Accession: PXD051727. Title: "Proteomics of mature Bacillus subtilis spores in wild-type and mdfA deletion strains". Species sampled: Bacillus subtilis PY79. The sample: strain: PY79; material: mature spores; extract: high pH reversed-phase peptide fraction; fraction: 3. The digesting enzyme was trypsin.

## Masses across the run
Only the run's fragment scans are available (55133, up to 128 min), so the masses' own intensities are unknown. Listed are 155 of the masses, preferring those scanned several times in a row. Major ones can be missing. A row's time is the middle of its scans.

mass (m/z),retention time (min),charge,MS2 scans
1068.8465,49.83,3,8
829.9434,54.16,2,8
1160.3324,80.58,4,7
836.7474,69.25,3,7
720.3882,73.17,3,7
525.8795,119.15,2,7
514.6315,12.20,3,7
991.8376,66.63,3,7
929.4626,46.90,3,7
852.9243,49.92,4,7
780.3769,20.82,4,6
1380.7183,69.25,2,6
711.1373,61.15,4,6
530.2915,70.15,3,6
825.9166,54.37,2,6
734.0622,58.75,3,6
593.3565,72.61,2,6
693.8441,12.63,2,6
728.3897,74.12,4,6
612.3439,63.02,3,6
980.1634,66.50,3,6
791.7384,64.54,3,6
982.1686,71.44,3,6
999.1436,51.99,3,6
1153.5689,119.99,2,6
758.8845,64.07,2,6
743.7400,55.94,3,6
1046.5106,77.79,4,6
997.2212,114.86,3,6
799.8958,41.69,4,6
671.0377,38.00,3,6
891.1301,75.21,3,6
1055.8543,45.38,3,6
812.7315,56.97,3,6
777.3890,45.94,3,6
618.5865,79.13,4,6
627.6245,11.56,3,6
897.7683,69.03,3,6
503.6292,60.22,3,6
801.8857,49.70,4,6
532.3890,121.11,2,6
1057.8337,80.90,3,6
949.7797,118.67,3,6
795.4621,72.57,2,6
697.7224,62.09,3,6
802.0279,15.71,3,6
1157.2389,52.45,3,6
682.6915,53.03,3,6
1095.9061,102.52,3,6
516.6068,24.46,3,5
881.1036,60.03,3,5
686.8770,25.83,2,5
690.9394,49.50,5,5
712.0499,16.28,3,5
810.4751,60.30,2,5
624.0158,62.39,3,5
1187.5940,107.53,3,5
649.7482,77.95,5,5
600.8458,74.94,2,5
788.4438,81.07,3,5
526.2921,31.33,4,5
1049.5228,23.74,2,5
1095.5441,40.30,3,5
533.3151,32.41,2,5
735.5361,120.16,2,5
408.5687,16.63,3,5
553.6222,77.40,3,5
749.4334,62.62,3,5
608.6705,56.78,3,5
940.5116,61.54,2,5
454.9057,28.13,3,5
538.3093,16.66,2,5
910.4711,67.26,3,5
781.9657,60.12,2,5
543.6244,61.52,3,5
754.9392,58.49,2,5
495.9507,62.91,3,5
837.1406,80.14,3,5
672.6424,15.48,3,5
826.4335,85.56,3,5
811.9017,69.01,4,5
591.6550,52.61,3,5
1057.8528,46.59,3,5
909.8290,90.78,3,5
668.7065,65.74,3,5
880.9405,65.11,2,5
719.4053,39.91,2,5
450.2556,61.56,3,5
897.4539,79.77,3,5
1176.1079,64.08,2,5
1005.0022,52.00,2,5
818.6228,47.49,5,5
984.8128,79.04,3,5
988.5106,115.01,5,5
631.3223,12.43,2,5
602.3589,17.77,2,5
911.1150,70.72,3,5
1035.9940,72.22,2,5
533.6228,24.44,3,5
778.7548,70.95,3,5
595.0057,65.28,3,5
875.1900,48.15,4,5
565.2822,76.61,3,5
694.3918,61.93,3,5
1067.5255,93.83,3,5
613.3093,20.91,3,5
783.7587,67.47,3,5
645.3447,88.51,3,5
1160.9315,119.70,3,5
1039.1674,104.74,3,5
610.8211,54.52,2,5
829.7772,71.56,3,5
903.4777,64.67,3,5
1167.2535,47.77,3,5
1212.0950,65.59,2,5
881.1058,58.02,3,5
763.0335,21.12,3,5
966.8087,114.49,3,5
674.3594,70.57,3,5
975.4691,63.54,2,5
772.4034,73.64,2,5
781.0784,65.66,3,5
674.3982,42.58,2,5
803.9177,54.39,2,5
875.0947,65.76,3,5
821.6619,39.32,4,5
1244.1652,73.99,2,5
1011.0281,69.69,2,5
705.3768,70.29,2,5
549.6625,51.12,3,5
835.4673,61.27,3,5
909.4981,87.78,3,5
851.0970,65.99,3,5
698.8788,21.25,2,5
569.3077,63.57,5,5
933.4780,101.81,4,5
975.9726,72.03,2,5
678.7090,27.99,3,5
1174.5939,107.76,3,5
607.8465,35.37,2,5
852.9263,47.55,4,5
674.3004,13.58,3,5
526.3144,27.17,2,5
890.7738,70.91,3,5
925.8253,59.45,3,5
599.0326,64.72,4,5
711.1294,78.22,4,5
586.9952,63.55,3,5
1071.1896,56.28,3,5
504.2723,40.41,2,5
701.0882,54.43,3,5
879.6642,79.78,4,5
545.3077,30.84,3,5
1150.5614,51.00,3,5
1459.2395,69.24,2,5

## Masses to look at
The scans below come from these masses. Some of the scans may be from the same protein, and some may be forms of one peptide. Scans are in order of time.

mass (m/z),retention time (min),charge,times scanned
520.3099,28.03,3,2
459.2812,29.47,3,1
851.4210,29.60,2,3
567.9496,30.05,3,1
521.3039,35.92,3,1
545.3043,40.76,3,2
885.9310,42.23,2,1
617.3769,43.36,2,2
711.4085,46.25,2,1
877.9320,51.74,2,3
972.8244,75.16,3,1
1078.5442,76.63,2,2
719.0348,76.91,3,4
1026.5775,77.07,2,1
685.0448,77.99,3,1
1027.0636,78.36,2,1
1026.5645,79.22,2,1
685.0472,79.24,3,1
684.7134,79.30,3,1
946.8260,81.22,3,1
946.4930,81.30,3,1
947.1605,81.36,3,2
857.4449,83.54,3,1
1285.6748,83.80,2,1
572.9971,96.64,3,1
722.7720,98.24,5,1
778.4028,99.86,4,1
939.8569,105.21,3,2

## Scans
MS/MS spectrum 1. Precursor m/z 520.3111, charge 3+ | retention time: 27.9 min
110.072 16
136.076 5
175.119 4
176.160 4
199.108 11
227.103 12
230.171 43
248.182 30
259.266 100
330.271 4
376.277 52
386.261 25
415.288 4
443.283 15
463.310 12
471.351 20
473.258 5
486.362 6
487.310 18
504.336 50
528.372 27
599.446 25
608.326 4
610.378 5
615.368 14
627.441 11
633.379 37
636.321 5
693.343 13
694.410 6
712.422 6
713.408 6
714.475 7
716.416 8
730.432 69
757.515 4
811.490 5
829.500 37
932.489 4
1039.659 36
Fragment matches: 376.277 -> y_1, 504.336 -> y_2, 633.379 -> y_3, 730.432 -> y_4, 932.489 -> y_6, 471.351 -> b_2, 528.372 -> b_3, 627.441 -> b_4, 714.475 -> b_5, 829.500 -> b_6, 487.310 -> y_2-NH3, 615.368 -> y_3-H2O, 712.422 -> y_4-H2O, 713.408 -> y_4-NH3, 811.490 -> b_6-H2O, 599.446 -> a_4, 199.108 -> PE-CO internal, 227.103 -> PE internal, 415.288 -> K(+229.16)G internal, 230.171 -> tag ion
Rank 1: LK(+229.16)GVSDPEQK(+229.16) (99%)

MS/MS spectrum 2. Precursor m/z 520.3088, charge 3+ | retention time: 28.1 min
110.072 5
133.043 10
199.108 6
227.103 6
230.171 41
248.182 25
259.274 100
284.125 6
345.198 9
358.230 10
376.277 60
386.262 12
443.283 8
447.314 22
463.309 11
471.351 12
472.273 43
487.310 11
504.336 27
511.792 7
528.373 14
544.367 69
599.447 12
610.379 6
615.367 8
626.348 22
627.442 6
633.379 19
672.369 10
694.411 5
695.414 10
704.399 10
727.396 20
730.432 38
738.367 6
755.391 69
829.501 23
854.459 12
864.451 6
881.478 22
The same precursor as scan 1 and at about the same time. Recurring here: scan 1's b_2, b_3, b_4, b_6, y_1, y_2, y_3 and y_4.
Fragment matches: 376.277 -> y_1, 504.336 -> y_2, 633.379 -> y_3, 730.432 -> y_4, 471.351 -> b_2, 528.373 -> b_3, 627.442 -> b_4, 829.501 -> b_6, 487.310 -> y_2-NH3, 615.367 -> y_3-H2O, 599.447 -> a_4, 230.171 -> tag ion
Rank 1: LK(+229.16)GVSDPEQK(+229.16) (99%)

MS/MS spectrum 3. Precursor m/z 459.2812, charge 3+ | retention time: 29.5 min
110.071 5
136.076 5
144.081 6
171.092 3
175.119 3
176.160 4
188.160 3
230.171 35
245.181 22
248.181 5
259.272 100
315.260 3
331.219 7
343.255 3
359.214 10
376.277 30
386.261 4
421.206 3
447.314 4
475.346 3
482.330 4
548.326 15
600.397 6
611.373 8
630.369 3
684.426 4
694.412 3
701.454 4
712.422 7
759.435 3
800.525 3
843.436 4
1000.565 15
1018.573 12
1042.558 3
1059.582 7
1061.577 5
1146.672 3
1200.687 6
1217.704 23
Fragment matches: 376.277 -> y_1, 548.326 -> y_3, 343.255 -> b_1, 1000.565 -> b_7, 630.369 -> y_4-NH3, 482.330 -> b_2-NH3, 611.373 -> b_3-NH3, 712.422 -> b_4-NH3, 315.260 -> a_1, 600.397 -> a_3, 230.171 -> tag ion
Rank 1: (+229.16)-IRETVGDK(+229.16) (90%)

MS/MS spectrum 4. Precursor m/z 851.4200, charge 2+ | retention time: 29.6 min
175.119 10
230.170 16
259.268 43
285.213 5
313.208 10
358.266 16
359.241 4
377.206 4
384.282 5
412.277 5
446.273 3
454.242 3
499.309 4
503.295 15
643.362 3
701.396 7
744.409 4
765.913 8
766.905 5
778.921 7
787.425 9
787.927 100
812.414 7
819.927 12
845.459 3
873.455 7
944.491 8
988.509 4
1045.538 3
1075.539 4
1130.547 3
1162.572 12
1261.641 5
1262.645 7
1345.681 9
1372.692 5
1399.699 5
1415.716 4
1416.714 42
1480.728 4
Fragment matches: 175.119 -> y_1, 359.241 -> y_3, 446.273 -> y_4, 377.206 -> b_1, 701.396 -> y_7-CH4SO, 988.509 -> y_10-CH4SO, 1075.539 -> y_11-CH4SO, 1162.572 -> y_12-CH4SO, 1261.641 -> y_13-CH4SO, 412.277 -> b_2-CH4SO, 499.309 -> b_3-CH4SO, 643.362 -> b_5-CH4SO, 744.409 -> b_6-CH4SO, 873.455 -> b_7-CH4SO, 944.491 -> b_8-CH4SO, 1045.538 -> b_9-CH4SO, 230.170 -> tag ion, 1262.645 -> y_13-CH4SO M+1
Rank 1: (+229.16)-M(+15.99)VSSGTEATM(+15.99)SALR (90%)

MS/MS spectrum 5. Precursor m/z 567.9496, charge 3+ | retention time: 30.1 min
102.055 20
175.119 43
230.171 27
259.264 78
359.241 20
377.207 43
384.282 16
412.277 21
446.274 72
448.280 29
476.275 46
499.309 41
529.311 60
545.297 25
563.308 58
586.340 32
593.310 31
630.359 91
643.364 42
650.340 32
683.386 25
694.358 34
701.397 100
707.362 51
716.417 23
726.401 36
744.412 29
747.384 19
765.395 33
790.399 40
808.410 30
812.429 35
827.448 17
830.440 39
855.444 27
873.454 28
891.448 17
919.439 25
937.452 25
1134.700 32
The same neutral mass as scan 4, at another charge and at about the same time. Shared peaks include scan 4's b_1, y_1, y_3 and y_4.
Fragment matches: 175.119 -> y_1, 359.241 -> y_3, 446.274 -> y_4, 593.310 -> y_5, 694.358 -> y_6, 765.395 -> y_7, 377.207 -> b_1, 476.275 -> b_2, 563.308 -> b_3, 650.340 -> b_4, 707.362 -> b_5, 808.410 -> b_6, 937.452 -> b_7, 529.311 -> y_5-CH4SO, 630.359 -> y_6-CH4SO, 701.397 -> y_7-CH4SO, 747.384 -> y_7-H2O, 830.440 -> y_8-CH4SO, 412.277 -> b_2-CH4SO, 499.309 -> b_3-CH4SO, 545.297 -> b_3-H2O, 586.340 -> b_4-CH4SO, 643.364 -> b_5-CH4SO, 744.412 -> b_6-CH4SO, 790.399 -> b_6-H2O, 873.454 -> b_7-CH4SO, 919.439 -> b_7-H2O, 448.280 -> a_2, 102.055 -> Imm-E, 230.171 -> tag ion
Rank 1: (+229.16)-M(+15.99)VSSGTEATM(+15.99)SALR (99%)

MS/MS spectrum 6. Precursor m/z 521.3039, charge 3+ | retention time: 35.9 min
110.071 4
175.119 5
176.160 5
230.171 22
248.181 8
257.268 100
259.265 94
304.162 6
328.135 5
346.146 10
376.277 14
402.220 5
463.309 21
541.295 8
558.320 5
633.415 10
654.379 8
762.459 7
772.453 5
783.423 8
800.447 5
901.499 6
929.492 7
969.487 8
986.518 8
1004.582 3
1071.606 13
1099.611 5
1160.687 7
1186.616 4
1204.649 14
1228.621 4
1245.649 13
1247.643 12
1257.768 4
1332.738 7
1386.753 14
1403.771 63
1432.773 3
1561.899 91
Fragment matches: 376.277 -> y_1, 463.309 -> y_2, 633.415 -> y_4, 762.459 -> y_5, 1004.582 -> y_7, 1160.687 -> y_8, 402.220 -> b_2, 558.320 -> b_3, 800.447 -> b_5, 929.492 -> b_6, 986.518 -> b_7, 541.295 -> b_3-NH3, 654.379 -> b_4-NH3, 783.423 -> b_5-NH3, 969.487 -> b_7-NH3, 772.453 -> a_5, 901.499 -> a_6, 1561.899 -> precursor, 230.171 -> tag ion
Rank 1: (+229.16)-GDRLEEGISK(+229.16) (99%)

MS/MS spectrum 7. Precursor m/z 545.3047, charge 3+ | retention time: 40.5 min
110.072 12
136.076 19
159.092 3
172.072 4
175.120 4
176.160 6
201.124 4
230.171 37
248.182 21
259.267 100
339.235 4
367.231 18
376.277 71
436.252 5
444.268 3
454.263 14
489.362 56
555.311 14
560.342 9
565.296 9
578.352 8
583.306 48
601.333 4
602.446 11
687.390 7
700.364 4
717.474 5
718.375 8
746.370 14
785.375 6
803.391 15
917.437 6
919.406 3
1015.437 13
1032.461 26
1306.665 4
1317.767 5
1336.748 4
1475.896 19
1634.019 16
Fragment matches: 376.277 -> y_1, 489.362 -> y_2, 602.446 -> y_3, 717.474 -> y_4, 367.231 -> b_1, 454.263 -> b_2, 583.306 -> b_3, 746.370 -> b_4, 803.391 -> b_5, 917.437 -> b_6, 1032.461 -> b_7, 436.252 -> b_2-H2O, 565.296 -> b_3-H2O, 785.375 -> b_5-H2O, 1015.437 -> b_7-NH3, 339.235 -> a_1, 555.311 -> a_3, 718.375 -> a_4, 172.072 -> GN internal, 110.072 -> Imm-H, 136.076 -> Imm-Y, 230.171 -> tag ion
Rank 1: (+229.16)-HSEYGNDLLK(+229.16) (99%)

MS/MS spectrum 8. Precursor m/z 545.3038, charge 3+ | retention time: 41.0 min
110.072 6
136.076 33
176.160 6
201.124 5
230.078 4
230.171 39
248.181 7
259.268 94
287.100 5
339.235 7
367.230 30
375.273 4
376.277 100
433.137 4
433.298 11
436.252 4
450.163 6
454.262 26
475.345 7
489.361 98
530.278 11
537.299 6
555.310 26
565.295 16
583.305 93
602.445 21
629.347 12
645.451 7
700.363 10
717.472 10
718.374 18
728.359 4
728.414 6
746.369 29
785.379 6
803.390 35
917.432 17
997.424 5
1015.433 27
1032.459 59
The same precursor as scan 7. Shared peaks include scan 7's b_4, b_5, b_6, b_7, y_1, y_2, y_3 and y_4.
Fragment matches: 376.277 -> y_1, 489.361 -> y_2, 602.445 -> y_3, 717.472 -> y_4, 367.230 -> b_1, 454.262 -> b_2, 583.305 -> b_3, 746.369 -> b_4, 803.390 -> b_5, 917.432 -> b_6, 1032.459 -> b_7, 436.252 -> b_2-H2O, 565.295 -> b_3-H2O, 728.359 -> b_4-H2O, 785.379 -> b_5-H2O, 1015.433 -> b_7-NH3, 339.235 -> a_1, 555.310 -> a_3, 718.374 -> a_4, 230.078 -> ND internal, 287.100 -> GND internal, 450.163 -> YGND internal, 110.072 -> Imm-H, 136.076 -> Imm-Y, 230.171 -> tag ion
Rank 1: (+229.16)-HSEYGNDLLK(+229.16) (99%)

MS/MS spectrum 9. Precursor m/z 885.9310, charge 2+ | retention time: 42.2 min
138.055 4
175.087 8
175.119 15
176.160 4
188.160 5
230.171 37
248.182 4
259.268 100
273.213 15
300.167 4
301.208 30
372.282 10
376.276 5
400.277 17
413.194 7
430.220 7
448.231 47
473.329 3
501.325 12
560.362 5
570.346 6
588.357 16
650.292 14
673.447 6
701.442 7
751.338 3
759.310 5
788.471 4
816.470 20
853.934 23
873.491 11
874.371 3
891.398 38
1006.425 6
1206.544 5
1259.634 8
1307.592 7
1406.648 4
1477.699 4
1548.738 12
Fragment matches: 175.119 -> y_1, 448.231 -> y_3, 650.292 -> y_5, 751.338 -> y_6, 301.208 -> b_1, 400.277 -> b_2, 501.325 -> b_3, 588.357 -> b_4, 701.442 -> b_5, 816.470 -> b_6, 873.491 -> b_7, 430.220 -> y_3-H2O, 891.398 -> y_8-CH4SO, 1006.425 -> y_9-CH4SO, 1206.544 -> y_11-CH4SO, 1307.592 -> y_12-CH4SO, 570.346 -> b_4-H2O, 1259.634 -> b_11-CH4SO, 273.213 -> a_1, 372.282 -> a_2, 473.329 -> a_3, 560.362 -> a_4, 673.447 -> a_5, 788.471 -> a_6, 853.934 -> precursor-CH4SO++, 230.171 -> tag ion
Rank 1: (+229.16)-AVTSIDGM(+15.99)TSDW(+15.99)AR (75%); anything else (25%)

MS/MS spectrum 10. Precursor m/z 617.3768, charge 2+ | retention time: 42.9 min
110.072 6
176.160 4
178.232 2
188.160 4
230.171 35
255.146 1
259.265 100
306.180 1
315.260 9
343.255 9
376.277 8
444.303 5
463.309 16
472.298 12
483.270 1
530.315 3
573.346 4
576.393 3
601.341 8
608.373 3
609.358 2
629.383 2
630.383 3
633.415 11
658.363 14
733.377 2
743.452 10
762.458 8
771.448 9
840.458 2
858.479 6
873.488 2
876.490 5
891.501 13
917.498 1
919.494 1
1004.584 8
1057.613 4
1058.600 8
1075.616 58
Against scan 6, the neutral mass is about 328.15 Da lighter. Recurring here: scan 6's y_1, y_2, y_4 and y_5. Shifted by that mass: scan 6's b_5 to 472.298 (b_2 here), b_6 to 601.341 (b_3 here), b_7 to 658.363 (b_4 here).
Fragment matches: 376.277 -> y_1, 463.309 -> y_2, 576.393 -> y_3, 633.415 -> y_4, 762.458 -> y_5, 891.501 -> y_6, 343.255 -> b_1, 472.298 -> b_2, 601.341 -> b_3, 658.363 -> b_4, 771.448 -> b_5, 858.479 -> b_6, 873.488 -> y_6-H2O, 315.260 -> a_1, 444.303 -> a_2, 573.346 -> a_3, 743.452 -> a_5, 608.373 -> precursor-H2O++, 230.171 -> tag ion
Rank 1: (+229.16)-LEEGISK(+229.16) (99%)

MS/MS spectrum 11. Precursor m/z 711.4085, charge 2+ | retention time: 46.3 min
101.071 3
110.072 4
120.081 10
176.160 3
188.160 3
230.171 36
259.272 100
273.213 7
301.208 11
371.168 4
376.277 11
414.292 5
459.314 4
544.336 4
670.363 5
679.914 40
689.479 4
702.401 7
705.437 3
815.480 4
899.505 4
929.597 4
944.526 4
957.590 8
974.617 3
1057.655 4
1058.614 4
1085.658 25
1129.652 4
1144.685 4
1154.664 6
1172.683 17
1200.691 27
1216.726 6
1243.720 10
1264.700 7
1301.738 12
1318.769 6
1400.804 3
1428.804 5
Fragment matches: 376.277 -> y_1, 301.208 -> b_1, 414.292 -> b_2, 899.505 -> b_7, 459.314 -> y_2-CH4SO, 815.480 -> y_6-CH4SO, 944.526 -> y_7-CH4SO, 273.213 -> a_1, 702.401 -> precursor-H2O++, 230.171 -> tag ion
Rank 1: (+229.16)-AIELGGEM(+15.99)K(+229.16) (90%)

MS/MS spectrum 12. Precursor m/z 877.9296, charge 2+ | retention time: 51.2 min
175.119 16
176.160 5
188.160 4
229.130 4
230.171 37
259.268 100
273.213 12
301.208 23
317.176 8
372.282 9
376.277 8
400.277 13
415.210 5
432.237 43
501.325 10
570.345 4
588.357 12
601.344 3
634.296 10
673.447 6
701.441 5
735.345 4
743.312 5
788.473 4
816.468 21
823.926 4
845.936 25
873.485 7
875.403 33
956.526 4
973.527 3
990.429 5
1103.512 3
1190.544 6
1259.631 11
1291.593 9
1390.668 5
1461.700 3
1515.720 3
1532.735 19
Fragment matches: 175.119 -> y_1, 432.237 -> y_3, 634.296 -> y_5, 735.345 -> y_6, 301.208 -> b_1, 400.277 -> b_2, 501.325 -> b_3, 588.357 -> b_4, 701.441 -> b_5, 816.468 -> b_6, 873.485 -> b_7, 229.130 -> y_2-NH3, 415.210 -> y_3-NH3, 875.403 -> y_8-CH4SO, 990.429 -> y_9-CH4SO, 1103.512 -> y_10-CH4SO, 1190.544 -> y_11-CH4SO, 1291.593 -> y_12-CH4SO, 1390.668 -> y_13-CH4SO, 570.345 -> b_4-H2O, 956.526 -> b_8-CH4SO, 1259.631 -> b_11-CH4SO, 273.213 -> a_1, 372.282 -> a_2, 673.447 -> a_5, 788.473 -> a_6, 845.936 -> precursor-CH4SO++, 230.171 -> tag ion
Rank 1: (+229.16)-AVTSIDGM(+15.99)TSDWAR (99%)

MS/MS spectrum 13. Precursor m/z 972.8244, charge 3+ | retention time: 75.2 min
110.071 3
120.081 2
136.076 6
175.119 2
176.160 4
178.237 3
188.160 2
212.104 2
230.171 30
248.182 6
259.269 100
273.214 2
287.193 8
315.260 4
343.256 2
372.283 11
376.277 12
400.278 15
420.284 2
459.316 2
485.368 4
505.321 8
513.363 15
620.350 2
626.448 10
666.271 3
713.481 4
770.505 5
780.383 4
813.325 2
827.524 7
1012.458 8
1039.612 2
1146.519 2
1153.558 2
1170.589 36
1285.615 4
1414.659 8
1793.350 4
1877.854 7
Fragment matches: 376.277 -> y_1, 505.321 -> y_2, 620.350 -> y_3, 780.383 -> y_4, 1170.589 -> y_7, 1285.615 -> y_8, 1414.659 -> y_9, 287.193 -> b_1, 400.278 -> b_2, 513.363 -> b_3, 626.448 -> b_4, 713.481 -> b_5, 770.505 -> b_6, 827.524 -> b_7, 1153.558 -> y_7-NH3, 372.283 -> a_2, 485.368 -> a_3, 212.104 -> PN internal, 120.081 -> Imm-F, 136.076 -> Imm-Y, 230.171 -> tag ion
Rank 1: (+229.16)-GIILSGGPNSVYDEN(+0.98)SFRC(+57.02)DEK(+229.16) (90%)

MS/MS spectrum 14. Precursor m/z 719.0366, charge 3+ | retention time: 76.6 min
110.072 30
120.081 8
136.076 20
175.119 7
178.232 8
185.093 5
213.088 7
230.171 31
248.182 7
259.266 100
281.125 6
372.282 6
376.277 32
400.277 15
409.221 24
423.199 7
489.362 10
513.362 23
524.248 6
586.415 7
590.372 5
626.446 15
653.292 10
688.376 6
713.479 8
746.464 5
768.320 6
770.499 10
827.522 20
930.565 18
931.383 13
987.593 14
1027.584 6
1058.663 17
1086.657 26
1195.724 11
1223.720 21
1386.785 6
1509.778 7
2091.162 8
Against scan 13, this peptide measures about 761.36 Da lighter. Shared peaks include scan 13's b_2, b_3, b_4, b_5, b_6 and b_7. Shifted by that mass: that scan's y_7 to 409.221 (y_3 here), y_8 to 524.248 (y_4 here), y_9 to 653.292 (y_5 here).
Fragment matches: 175.119 -> y_1, 409.221 -> y_3, 524.248 -> y_4, 653.292 -> y_5, 768.320 -> y_6, 931.383 -> y_7, 400.277 -> b_2, 513.362 -> b_3, 626.446 -> b_4, 713.479 -> b_5, 770.499 -> b_6, 827.522 -> b_7, 372.282 -> a_2, 120.081 -> Imm-F, 136.076 -> Imm-Y, 230.171 -> tag ion
Rank 1: (+229.16)-GIILSGGPNSVYDEN(+0.98)SFR (99%)

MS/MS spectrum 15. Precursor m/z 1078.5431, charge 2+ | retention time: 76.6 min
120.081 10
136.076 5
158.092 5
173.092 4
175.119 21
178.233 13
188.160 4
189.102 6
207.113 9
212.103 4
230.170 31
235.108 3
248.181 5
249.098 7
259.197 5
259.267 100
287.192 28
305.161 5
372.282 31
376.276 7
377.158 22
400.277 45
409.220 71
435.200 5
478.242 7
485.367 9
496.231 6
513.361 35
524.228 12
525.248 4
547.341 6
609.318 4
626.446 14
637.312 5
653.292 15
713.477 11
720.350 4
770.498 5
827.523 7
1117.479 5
Fragment matches: 175.119 -> y_1, 409.220 -> y_3, 653.292 -> y_5, 1117.479 -> y_9, 287.192 -> b_1, 400.277 -> b_2, 513.361 -> b_3, 626.446 -> b_4, 713.477 -> b_5, 770.498 -> b_6, 827.523 -> b_7, 158.092 -> y_1-NH3, 305.161 -> y_2-NH3, 259.197 -> a_1, 372.282 -> a_2, 485.367 -> a_3, 207.113 -> SF-CO internal, 212.103 -> PN internal, 235.108 -> SF internal, 120.081 -> Imm-F, 136.076 -> Imm-Y, 230.170 -> tag ion
Rank 1: (+229.16)-GIILSGGPNSVYDEN(+0.98)SFR at M+1 (50%); (+229.16)-GIILSGGPN(+0.98)SVYDEN(+0.98)SFR (40%)
A deamidated peptide is hard to tell from a heavier isotope of the unmodified one.

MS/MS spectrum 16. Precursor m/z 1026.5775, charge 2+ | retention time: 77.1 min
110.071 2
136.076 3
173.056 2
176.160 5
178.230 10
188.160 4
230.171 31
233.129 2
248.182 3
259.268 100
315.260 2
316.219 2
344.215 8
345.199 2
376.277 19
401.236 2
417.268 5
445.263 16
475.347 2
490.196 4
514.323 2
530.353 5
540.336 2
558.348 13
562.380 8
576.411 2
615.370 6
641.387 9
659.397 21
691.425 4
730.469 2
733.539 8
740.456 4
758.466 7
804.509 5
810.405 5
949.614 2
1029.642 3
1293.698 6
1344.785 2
Fragment matches: 376.277 -> y_1, 475.347 -> y_2, 562.380 -> y_3, 691.425 -> y_4, 804.509 -> y_5, 1293.698 -> y_9, 344.215 -> b_1, 445.263 -> b_2, 558.348 -> b_3, 659.397 -> b_4, 758.466 -> b_5, 540.336 -> b_3-H2O, 641.387 -> b_4-H2O, 740.456 -> b_5-H2O, 316.219 -> a_1, 417.268 -> a_2, 530.353 -> a_3, 730.469 -> a_5, 490.196 -> PYND internal, 136.076 -> Imm-Y, 230.171 -> tag ion
Rank 1: (+229.16)-NTITVPYNDLESVK(+229.16) at M+1 (99%)

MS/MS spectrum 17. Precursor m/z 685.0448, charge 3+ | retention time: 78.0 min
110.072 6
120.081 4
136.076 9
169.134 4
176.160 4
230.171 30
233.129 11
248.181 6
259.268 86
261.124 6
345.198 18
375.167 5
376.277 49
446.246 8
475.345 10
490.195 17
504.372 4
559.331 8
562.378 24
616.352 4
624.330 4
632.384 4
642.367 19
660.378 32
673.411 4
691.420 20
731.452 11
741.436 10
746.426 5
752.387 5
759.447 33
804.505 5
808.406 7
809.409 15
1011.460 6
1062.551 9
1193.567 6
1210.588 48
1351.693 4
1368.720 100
Fragment matches: 376.277 -> y_1, 475.345 -> y_2, 562.378 -> y_3, 691.420 -> y_4, 804.505 -> y_5, 345.198 -> b_1, 446.246 -> b_2, 559.331 -> b_3, 660.378 -> b_4, 759.447 -> b_5, 673.411 -> y_4-H2O, 642.367 -> b_4-H2O, 741.436 -> b_5-H2O, 632.384 -> a_4, 731.452 -> a_5, 375.167 -> PYN internal, 490.195 -> PYND internal, 136.076 -> Imm-Y, 230.171 -> tag ion
Rank 1: (+229.16)-N(+0.98)TITVPYNDLESVK(+229.16) at M+1 (60%); (+229.16)-N(+0.98)TITVPYN(+0.98)DLESVK(+229.16) (25%)
A deamidated peptide is hard to tell from a heavier isotope of the unmodified one.

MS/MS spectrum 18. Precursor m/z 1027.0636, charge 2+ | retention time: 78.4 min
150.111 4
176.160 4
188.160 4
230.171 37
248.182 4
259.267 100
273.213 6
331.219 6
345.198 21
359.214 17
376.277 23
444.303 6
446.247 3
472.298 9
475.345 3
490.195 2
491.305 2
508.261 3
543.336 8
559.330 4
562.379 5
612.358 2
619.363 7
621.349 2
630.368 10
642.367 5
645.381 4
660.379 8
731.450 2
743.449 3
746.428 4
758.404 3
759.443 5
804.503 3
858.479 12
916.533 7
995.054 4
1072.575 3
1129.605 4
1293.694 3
Fragment matches: 376.277 -> y_1, 475.345 -> y_2, 562.379 -> y_3, 804.503 -> y_5, 1293.694 -> y_9, 345.198 -> b_1, 446.247 -> b_2, 559.330 -> b_3, 660.379 -> b_4, 759.443 -> b_5, 642.367 -> b_4-H2O, 731.450 -> a_5, 490.195 -> PYND internal, 230.171 -> tag ion
Rank 1: (+229.16)-N(+0.98)TITVPYNDLESVK(+229.16) at M+1 (90%)

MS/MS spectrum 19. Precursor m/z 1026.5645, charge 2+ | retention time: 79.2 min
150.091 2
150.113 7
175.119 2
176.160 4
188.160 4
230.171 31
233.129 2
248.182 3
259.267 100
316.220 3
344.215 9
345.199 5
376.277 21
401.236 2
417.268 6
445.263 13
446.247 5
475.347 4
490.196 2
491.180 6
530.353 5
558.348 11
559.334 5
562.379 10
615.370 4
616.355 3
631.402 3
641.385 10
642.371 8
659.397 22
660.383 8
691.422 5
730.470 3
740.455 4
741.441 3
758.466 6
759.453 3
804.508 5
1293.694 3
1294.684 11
Fragment matches: 376.277 -> y_1, 475.347 -> y_2, 562.379 -> y_3, 691.422 -> y_4, 804.508 -> y_5, 1294.684 -> y_9, 344.215 -> b_1, 445.263 -> b_2, 558.348 -> b_3, 659.397 -> b_4, 758.466 -> b_5, 641.385 -> b_4-H2O, 642.371 -> b_4-NH3, 740.455 -> b_5-H2O, 741.441 -> b_5-NH3, 316.220 -> a_1, 417.268 -> a_2, 530.353 -> a_3, 631.402 -> a_4, 730.470 -> a_5, 491.180 -> PYN(+0.98)D internal, 230.171 -> tag ion
Rank 1: (+229.16)-NTITVPYN(+0.98)DLESVK(+229.16) (85%); anything else (15%)

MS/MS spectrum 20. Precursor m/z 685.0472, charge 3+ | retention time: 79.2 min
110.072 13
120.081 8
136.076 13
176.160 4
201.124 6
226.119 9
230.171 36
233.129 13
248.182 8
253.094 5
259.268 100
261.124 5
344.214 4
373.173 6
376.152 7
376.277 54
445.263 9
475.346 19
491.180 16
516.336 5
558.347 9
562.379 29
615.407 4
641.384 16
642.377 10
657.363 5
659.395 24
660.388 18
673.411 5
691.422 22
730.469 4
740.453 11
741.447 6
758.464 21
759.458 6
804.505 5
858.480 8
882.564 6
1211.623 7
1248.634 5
Fragment matches: 376.277 -> y_1, 475.346 -> y_2, 562.379 -> y_3, 691.422 -> y_4, 804.505 -> y_5, 344.214 -> b_1, 445.263 -> b_2, 558.347 -> b_3, 659.395 -> b_4, 758.464 -> b_5, 1248.634 -> b_9, 673.411 -> y_4-H2O, 641.384 -> b_4-H2O, 740.453 -> b_5-H2O, 730.469 -> a_5, 201.124 -> TV internal, 233.129 -> PY-CO internal, 261.124 -> PY internal, 376.152 -> PYN(+0.98) internal, 491.180 -> PYN(+0.98)D internal, 136.076 -> Imm-Y, 230.171 -> tag ion
Rank 1: (+229.16)-NTITVPYN(+0.98)DLESVK(+229.16) at M+1 (90%)

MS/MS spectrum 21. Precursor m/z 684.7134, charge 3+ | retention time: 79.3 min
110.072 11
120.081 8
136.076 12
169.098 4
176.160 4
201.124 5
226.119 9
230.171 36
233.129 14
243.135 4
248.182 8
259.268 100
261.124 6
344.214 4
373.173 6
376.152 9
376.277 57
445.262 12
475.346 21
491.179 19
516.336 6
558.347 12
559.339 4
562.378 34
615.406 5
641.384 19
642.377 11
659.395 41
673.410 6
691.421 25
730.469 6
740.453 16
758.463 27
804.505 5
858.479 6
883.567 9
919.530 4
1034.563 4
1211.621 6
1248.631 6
The same neutral mass as scan 19, at another charge and at about the same time. Recurring here: scan 19's b_3, b_4, b_5, y_1, y_2, y_3, y_4 and y_5.
Fragment matches: 376.277 -> y_1, 475.346 -> y_2, 562.378 -> y_3, 691.421 -> y_4, 804.505 -> y_5, 919.530 -> y_6, 1034.563 -> y_7, 344.214 -> b_1, 445.262 -> b_2, 558.347 -> b_3, 659.395 -> b_4, 758.463 -> b_5, 1248.631 -> b_9, 673.410 -> y_4-H2O, 641.384 -> b_4-H2O, 740.453 -> b_5-H2O, 730.469 -> a_5, 201.124 -> TV internal, 233.129 -> PY-CO internal, 243.135 -> LE internal, 261.124 -> PY internal, 376.152 -> PYN(+0.98) internal, 491.179 -> PYN(+0.98)D internal, 136.076 -> Imm-Y, 230.171 -> tag ion
Rank 1: (+229.16)-NTITVPYN(+0.98)DLESVK(+229.16) (98%)

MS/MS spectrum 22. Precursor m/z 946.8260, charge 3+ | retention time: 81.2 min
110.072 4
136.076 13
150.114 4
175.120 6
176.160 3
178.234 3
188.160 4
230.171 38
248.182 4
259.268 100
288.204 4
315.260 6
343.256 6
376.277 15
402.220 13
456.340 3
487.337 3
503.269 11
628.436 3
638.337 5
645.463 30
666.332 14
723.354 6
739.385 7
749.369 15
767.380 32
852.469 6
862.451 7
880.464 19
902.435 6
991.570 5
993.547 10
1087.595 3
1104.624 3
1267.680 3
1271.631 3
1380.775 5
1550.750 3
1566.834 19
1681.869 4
Fragment matches: 376.277 -> y_1, 645.463 -> y_3, 1104.624 -> y_7, 1267.680 -> y_8, 1380.775 -> y_9, 1566.834 -> y_11, 1681.869 -> y_12, 402.220 -> b_2, 503.269 -> b_3, 666.332 -> b_4, 767.380 -> b_5, 880.464 -> b_6, 993.547 -> b_7, 1271.631 -> b_9, 628.436 -> y_3-NH3, 1087.595 -> y_7-NH3, 749.369 -> b_5-H2O, 862.451 -> b_6-H2O, 638.337 -> a_4, 739.385 -> a_5, 852.469 -> a_6, 136.076 -> Imm-Y, 230.171 -> tag ion
Rank 1: (+229.16)-GDTYTIIYN(+0.98)GELYNTEDLRK(+229.16) at M+1 (90%)

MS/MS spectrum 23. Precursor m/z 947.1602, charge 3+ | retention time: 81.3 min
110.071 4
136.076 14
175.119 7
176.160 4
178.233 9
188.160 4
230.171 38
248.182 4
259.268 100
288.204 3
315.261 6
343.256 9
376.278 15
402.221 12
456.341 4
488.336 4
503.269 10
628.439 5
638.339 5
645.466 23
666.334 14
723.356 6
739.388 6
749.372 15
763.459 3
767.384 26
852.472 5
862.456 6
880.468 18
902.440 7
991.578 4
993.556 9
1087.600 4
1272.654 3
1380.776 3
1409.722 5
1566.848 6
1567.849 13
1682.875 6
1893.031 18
Fragment matches: 376.278 -> y_1, 645.466 -> y_3, 1380.776 -> y_9, 1566.848 -> y_11, 402.221 -> b_2, 503.269 -> b_3, 666.334 -> b_4, 767.384 -> b_5, 880.468 -> b_6, 993.556 -> b_7, 628.439 -> y_3-NH3, 1087.600 -> y_7-NH3, 749.372 -> b_5-H2O, 862.456 -> b_6-H2O, 638.339 -> a_4, 739.388 -> a_5, 852.472 -> a_6, 136.076 -> Imm-Y, 230.171 -> tag ion, 1567.849 -> y_11 M+1
Rank 1: (+229.16)-GDTYTIIYN(+0.98)GELYNTEDLRK(+229.16) at M+2 (90%)

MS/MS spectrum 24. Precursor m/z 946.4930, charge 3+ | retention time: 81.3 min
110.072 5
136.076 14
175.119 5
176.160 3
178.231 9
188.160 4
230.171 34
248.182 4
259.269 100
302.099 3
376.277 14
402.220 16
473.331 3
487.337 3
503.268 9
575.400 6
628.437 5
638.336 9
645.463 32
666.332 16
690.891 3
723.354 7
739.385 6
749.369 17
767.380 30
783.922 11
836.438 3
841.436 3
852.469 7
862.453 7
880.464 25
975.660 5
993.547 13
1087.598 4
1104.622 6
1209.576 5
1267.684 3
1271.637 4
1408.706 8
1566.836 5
Fragment matches: 376.277 -> y_1, 645.463 -> y_3, 1104.622 -> y_7, 1267.684 -> y_8, 690.891 -> y_9++, 1566.836 -> y_11, 783.922 -> y_11++, 841.436 -> y_12++, 402.220 -> b_2, 503.268 -> b_3, 666.332 -> b_4, 767.380 -> b_5, 880.464 -> b_6, 993.547 -> b_7, 1271.637 -> b_9, 628.437 -> y_3-NH3, 1087.598 -> y_7-NH3, 749.369 -> b_5-H2O, 862.453 -> b_6-H2O, 638.336 -> a_4, 739.385 -> a_5, 852.469 -> a_6, 302.099 -> N(+0.98)GE internal, 136.076 -> Imm-Y, 230.171 -> tag ion
Rank 1: (+229.16)-GDTYTIIYN(+0.98)GELYNTEDLRK(+229.16) (99%)

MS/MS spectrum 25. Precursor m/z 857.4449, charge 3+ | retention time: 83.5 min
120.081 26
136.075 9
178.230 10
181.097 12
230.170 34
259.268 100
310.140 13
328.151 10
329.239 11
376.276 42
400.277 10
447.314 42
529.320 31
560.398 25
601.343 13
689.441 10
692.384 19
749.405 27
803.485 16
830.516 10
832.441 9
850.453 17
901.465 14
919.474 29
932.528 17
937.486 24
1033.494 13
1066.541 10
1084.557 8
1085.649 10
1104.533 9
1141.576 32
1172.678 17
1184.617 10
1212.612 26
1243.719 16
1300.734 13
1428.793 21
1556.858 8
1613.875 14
Fragment matches: 376.276 -> y_1, 447.314 -> y_2, 560.398 -> y_3, 689.441 -> y_4, 803.485 -> y_5, 932.528 -> y_6, 329.239 -> b_1, 400.277 -> b_2, 529.320 -> b_3, 692.384 -> b_4, 749.405 -> b_5, 850.453 -> b_6, 937.486 -> b_7, 1084.557 -> b_8, 1141.576 -> b_9, 1212.612 -> b_10, 832.441 -> b_6-H2O, 919.474 -> b_7-H2O, 1066.541 -> b_8-H2O, 1184.617 -> a_10, 310.140 -> PTE-H2O internal, 328.151 -> PTE internal, 120.081 -> Imm-F, 136.075 -> Imm-Y, 230.170 -> tag ion
Rank 1: (+229.16)-VAEYGTSFGAPTEVENELAK(+229.16) (90%)

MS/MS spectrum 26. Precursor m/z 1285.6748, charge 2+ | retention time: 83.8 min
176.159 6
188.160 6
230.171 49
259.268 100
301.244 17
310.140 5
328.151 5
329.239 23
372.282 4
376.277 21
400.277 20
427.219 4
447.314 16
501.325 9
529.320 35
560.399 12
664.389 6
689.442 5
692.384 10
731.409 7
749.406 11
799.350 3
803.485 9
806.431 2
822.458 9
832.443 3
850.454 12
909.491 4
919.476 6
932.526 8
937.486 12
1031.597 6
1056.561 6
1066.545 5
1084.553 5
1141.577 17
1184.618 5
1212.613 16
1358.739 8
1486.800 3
Same neutral mass as scan 25, in a different charge state and at about the same time. Recurring here: scan 25's b_9, b_10, y_1, y_2, y_3, y_4, y_5 and y_6.
Fragment matches: 376.277 -> y_1, 447.314 -> y_2, 560.399 -> y_3, 689.442 -> y_4, 803.485 -> y_5, 932.526 -> y_6, 1031.597 -> y_7, 1358.739 -> y_10, 1486.800 -> y_12, 329.239 -> b_1, 400.277 -> b_2, 529.320 -> b_3, 692.384 -> b_4, 749.406 -> b_5, 850.454 -> b_6, 937.486 -> b_7, 1084.553 -> b_8, 1141.577 -> b_9, 1212.613 -> b_10, 832.443 -> b_6-H2O, 919.476 -> b_7-H2O, 1066.545 -> b_8-H2O, 301.244 -> a_1, 372.282 -> a_2, 501.325 -> a_3, 664.389 -> a_4, 822.458 -> a_6, 909.491 -> a_7, 1056.561 -> a_8, 1184.618 -> a_10, 310.140 -> PTE-H2O internal, 328.151 -> PTE internal, 427.219 -> PTEV internal, 230.171 -> tag ion
Rank 1: (+229.16)-VAEYGTSFGAPTEVENELAK(+229.16) (99%)

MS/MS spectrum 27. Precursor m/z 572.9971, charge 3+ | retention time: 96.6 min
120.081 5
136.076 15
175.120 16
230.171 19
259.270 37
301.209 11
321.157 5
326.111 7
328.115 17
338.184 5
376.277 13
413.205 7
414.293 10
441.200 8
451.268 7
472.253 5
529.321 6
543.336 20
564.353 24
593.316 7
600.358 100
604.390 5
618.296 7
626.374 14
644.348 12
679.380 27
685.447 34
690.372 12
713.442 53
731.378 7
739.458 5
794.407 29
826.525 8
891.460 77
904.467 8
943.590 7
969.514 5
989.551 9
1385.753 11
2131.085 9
Fragment matches: 175.120 -> y_1, 338.184 -> y_2, 451.268 -> y_3, 564.353 -> y_4, 679.380 -> y_5, 794.407 -> y_6, 891.460 -> y_7, 301.209 -> b_1, 414.293 -> b_2, 543.336 -> b_3, 600.358 -> b_4, 713.442 -> b_5, 826.525 -> b_6, 321.157 -> y_2-NH3, 685.447 -> a_5, 328.115 -> PDD internal, 441.200 -> LPDD internal, 136.076 -> Imm-Y, 230.171 -> tag ion
Rank 1: (+229.16)-ALEGILPDDILYR (99%)

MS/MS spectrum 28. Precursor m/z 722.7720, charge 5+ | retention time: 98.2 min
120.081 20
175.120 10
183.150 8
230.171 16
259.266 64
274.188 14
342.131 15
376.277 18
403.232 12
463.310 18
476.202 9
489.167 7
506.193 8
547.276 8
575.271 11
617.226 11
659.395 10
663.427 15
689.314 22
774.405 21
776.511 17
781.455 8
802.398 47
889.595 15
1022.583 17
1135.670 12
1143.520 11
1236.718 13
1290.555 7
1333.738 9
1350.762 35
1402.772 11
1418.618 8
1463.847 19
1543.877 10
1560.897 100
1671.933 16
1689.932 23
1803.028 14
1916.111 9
Fragment matches: 175.120 -> y_1, 274.188 -> y_2, 403.232 -> y_3, 1022.583 -> y_6, 1135.670 -> y_7, 1236.718 -> y_8, 1350.762 -> y_9, 1463.847 -> y_10, 1560.897 -> y_11, 1689.932 -> y_12, 1803.028 -> y_13, 1916.111 -> y_14, 476.202 -> b_4, 575.271 -> b_5, 689.314 -> b_7, 802.398 -> b_8, 1143.520 -> b_11, 1290.555 -> b_12, 1418.618 -> b_13, 1333.738 -> y_9-NH3, 1543.877 -> y_11-NH3, 1671.933 -> y_12-H2O, 547.276 -> a_5, 774.405 -> a_8, 342.131 -> PED internal, 489.167 -> PEDM(+15.99) internal, 617.226 -> PEDM(+15.99)Q internal, 120.081 -> Imm-F, 230.171 -> tag ion
Rank 1: SHHNVGGLPEDM(+15.99)QFELIEPLNTLFK(+229.16)DEVR (99%)

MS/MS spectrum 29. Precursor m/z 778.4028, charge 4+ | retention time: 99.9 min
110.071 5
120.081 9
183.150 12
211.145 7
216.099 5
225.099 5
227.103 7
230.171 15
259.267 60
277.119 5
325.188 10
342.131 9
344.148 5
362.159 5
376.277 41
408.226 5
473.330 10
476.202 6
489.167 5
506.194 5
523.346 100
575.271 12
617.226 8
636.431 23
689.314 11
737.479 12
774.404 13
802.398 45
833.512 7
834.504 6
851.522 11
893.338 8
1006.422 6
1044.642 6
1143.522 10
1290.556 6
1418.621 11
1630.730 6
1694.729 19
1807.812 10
Relative to scan 28, the neutral mass is about 499.24 Da lighter. The peaks in common include that scan's b_4, b_5, b_7, b_8, b_11, b_12 and b_13. Shifted by that mass: that scan's y_6 to 523.346 (y_2 here), y_7 to 636.431 (y_3 here), y_8 to 737.479 (y_4 here), y_9 to 851.522 (y_5 here).
Fragment matches: 376.277 -> y_1, 523.346 -> y_2, 636.431 -> y_3, 737.479 -> y_4, 851.522 -> y_5, 225.099 -> b_2, 362.159 -> b_3, 476.202 -> b_4, 575.271 -> b_5, 689.314 -> b_7, 802.398 -> b_8, 1143.522 -> b_11, 1290.556 -> b_12, 1418.621 -> b_13, 1694.729 -> b_15, 1807.812 -> b_16, 833.512 -> y_5-H2O, 1044.642 -> y_7-NH3, 344.148 -> b_3-H2O, 1630.730 -> b_15-CH4SO, 774.404 -> a_8, 183.150 -> LP-CO internal, 211.145 -> LP internal, 216.099 -> NT internal, 227.103 -> PE internal, 277.119 -> FE internal, 325.188 -> PLN internal, 342.131 -> PED internal, 489.167 -> PEDM(+15.99) internal, 617.226 -> PEDM(+15.99)Q internal, 110.071 -> Imm-H, 120.081 -> Imm-F, 230.171 -> tag ion
Rank 1: SHHNVGGLPEDM(+15.99)QFELIEPLNTLFK(+229.16) (99%)

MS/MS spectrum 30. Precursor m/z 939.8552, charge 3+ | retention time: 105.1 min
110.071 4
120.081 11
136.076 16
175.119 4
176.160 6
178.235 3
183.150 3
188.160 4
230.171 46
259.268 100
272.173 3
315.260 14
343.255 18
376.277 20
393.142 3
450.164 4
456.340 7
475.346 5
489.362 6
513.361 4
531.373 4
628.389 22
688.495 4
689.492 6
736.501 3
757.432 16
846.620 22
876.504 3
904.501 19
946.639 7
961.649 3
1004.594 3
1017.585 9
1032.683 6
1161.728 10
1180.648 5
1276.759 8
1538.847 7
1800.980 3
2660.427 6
Fragment matches: 376.277 -> y_1, 489.362 -> y_2, 846.620 -> y_3, 961.649 -> y_4, 1032.683 -> y_5, 1161.728 -> y_6, 1276.759 -> y_7, 1538.847 -> y_9, 1800.980 -> y_11, 343.255 -> b_1, 456.340 -> b_2, 513.361 -> b_3, 628.389 -> b_4, 757.432 -> b_5, 904.501 -> b_6, 1017.585 -> b_7, 1180.648 -> b_8, 315.260 -> a_1, 876.504 -> a_6, 120.081 -> Imm-F, 136.076 -> Imm-Y, 230.171 -> tag ion
Rank 1: (+229.16)-IIGN(+0.98)EFIYVFDDEADK(+229.16)LK(+229.16) (99%)

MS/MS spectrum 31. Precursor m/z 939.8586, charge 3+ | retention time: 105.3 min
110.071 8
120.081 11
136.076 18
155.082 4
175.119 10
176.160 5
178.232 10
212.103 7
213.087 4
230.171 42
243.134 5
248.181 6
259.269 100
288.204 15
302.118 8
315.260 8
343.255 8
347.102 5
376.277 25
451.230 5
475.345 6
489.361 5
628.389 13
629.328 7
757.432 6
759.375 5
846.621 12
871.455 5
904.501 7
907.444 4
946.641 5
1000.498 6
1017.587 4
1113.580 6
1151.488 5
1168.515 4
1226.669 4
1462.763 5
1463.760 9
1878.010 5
The same precursor as scan 30 and at about the same time. The peaks in common include scan 30's b_1, b_4, b_5, b_6, b_7, y_1, y_2 and y_3.
Fragment matches: 376.277 -> y_1, 489.361 -> y_2, 846.621 -> y_3, 343.255 -> b_1, 628.389 -> b_4, 757.432 -> b_5, 904.501 -> b_6, 1017.587 -> b_7, 315.260 -> a_1, 120.081 -> Imm-F, 136.076 -> Imm-Y, 230.171 -> tag ion
Rank 1: (+229.16)-IIGN(+0.98)EFIYVFDDEADK(+229.16)LK(+229.16) (85%); anything else (15%)

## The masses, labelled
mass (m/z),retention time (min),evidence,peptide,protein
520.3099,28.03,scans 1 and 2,LK(+229.16)GVSDPEQK(+229.16),guaA
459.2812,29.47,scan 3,(+229.16)-IRETVGDK(+229.16),guaA
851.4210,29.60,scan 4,(+229.16)-M(+15.99)VSSGTEATM(+15.99)SALR,hemL
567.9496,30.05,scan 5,(+229.16)-M(+15.99)VSSGTEATM(+15.99)SALR,hemL
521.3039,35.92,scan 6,(+229.16)-GDRLEEGISK(+229.16),hemL
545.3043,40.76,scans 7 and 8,(+229.16)-HSEYGNDLLK(+229.16),guaA
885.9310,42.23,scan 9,(+229.16)-AVTSIDGM(+15.99)TSDW(+15.99)AR (uncertain),"guaA, if the peptide is right"
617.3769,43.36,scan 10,(+229.16)-LEEGISK(+229.16),hemL
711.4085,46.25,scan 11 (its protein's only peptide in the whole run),(+229.16)-AIELGGEM(+15.99)K(+229.16),trpA (rests on one peptide)
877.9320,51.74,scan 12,(+229.16)-AVTSIDGM(+15.99)TSDWAR,guaA
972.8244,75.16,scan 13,(+229.16)-GIILSGGPNSVYDEN(+0.98)SFRC(+57.02)DEK(+229.16),guaA
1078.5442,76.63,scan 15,(+229.16)-GIILSGGPNSVYDEN(+0.98)SFR at M+1 (uncertain),guaA
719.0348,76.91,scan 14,(+229.16)-GIILSGGPNSVYDEN(+0.98)SFR,guaA
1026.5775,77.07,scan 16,(+229.16)-NTITVPYNDLESVK(+229.16) at M+1,hemL
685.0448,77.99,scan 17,(+229.16)-N(+0.98)TITVPYNDLESVK(+229.16) at M+1 (uncertain),hemL
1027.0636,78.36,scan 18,(+229.16)-N(+0.98)TITVPYNDLESVK(+229.16) at M+1,hemL
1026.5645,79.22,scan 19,(+229.16)-NTITVPYN(+0.98)DLESVK(+229.16),hemL
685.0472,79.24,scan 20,(+229.16)-NTITVPYN(+0.98)DLESVK(+229.16) at M+1,hemL
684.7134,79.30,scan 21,(+229.16)-NTITVPYN(+0.98)DLESVK(+229.16),hemL
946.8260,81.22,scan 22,(+229.16)-GDTYTIIYN(+0.98)GELYNTEDLRK(+229.16) at M+1,asnO
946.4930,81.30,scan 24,(+229.16)-GDTYTIIYN(+0.98)GELYNTEDLRK(+229.16),asnO
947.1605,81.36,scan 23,(+229.16)-GDTYTIIYN(+0.98)GELYNTEDLRK(+229.16) at M+2,asnO
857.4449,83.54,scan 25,(+229.16)-VAEYGTSFGAPTEVENELAK(+229.16),hemL
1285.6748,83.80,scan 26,(+229.16)-VAEYGTSFGAPTEVENELAK(+229.16),hemL
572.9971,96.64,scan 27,(+229.16)-ALEGILPDDILYR,asnO
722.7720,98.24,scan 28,SHHNVGGLPEDM(+15.99)QFELIEPLNTLFK(+229.16)DEVR,guaA
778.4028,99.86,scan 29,SHHNVGGLPEDM(+15.99)QFELIEPLNTLFK(+229.16),guaA
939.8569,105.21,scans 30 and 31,(+229.16)-IIGN(+0.98)EFIYVFDDEADK(+229.16)LK(+229.16),guaA

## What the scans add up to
- Scans 1, 2, 3, 7, 8, 12, 13, 14, 15, 28, 29, 30 and 31: 9 peptides of GMP synthase [glutamine-hydrolyzing] (guaA, P29727). These scans cover residues 52-73, 177-186, 212-219, 289-298, 301-318, 345-373 and 462-475 of its 513 residues. Scan 9 may belong here too.
- Scans 4, 5, 6, 10, 16, 17, 18, 19, 20, 21, 25 and 26: 5 peptides of Glutamate-1-semialdehyde 2,1-aminomutase (hemL, P30949). These scans cover residues 81-100, 114-127, 178-191 and 330-339 of its 430 residues.
- Scans 22, 23, 24 and 27: 2 peptides of Asparagine synthetase [glutamine-hydrolyzing] 3 (asnO, O05272). These scans cover residues 69-88 and 515-527 of its 614 residues.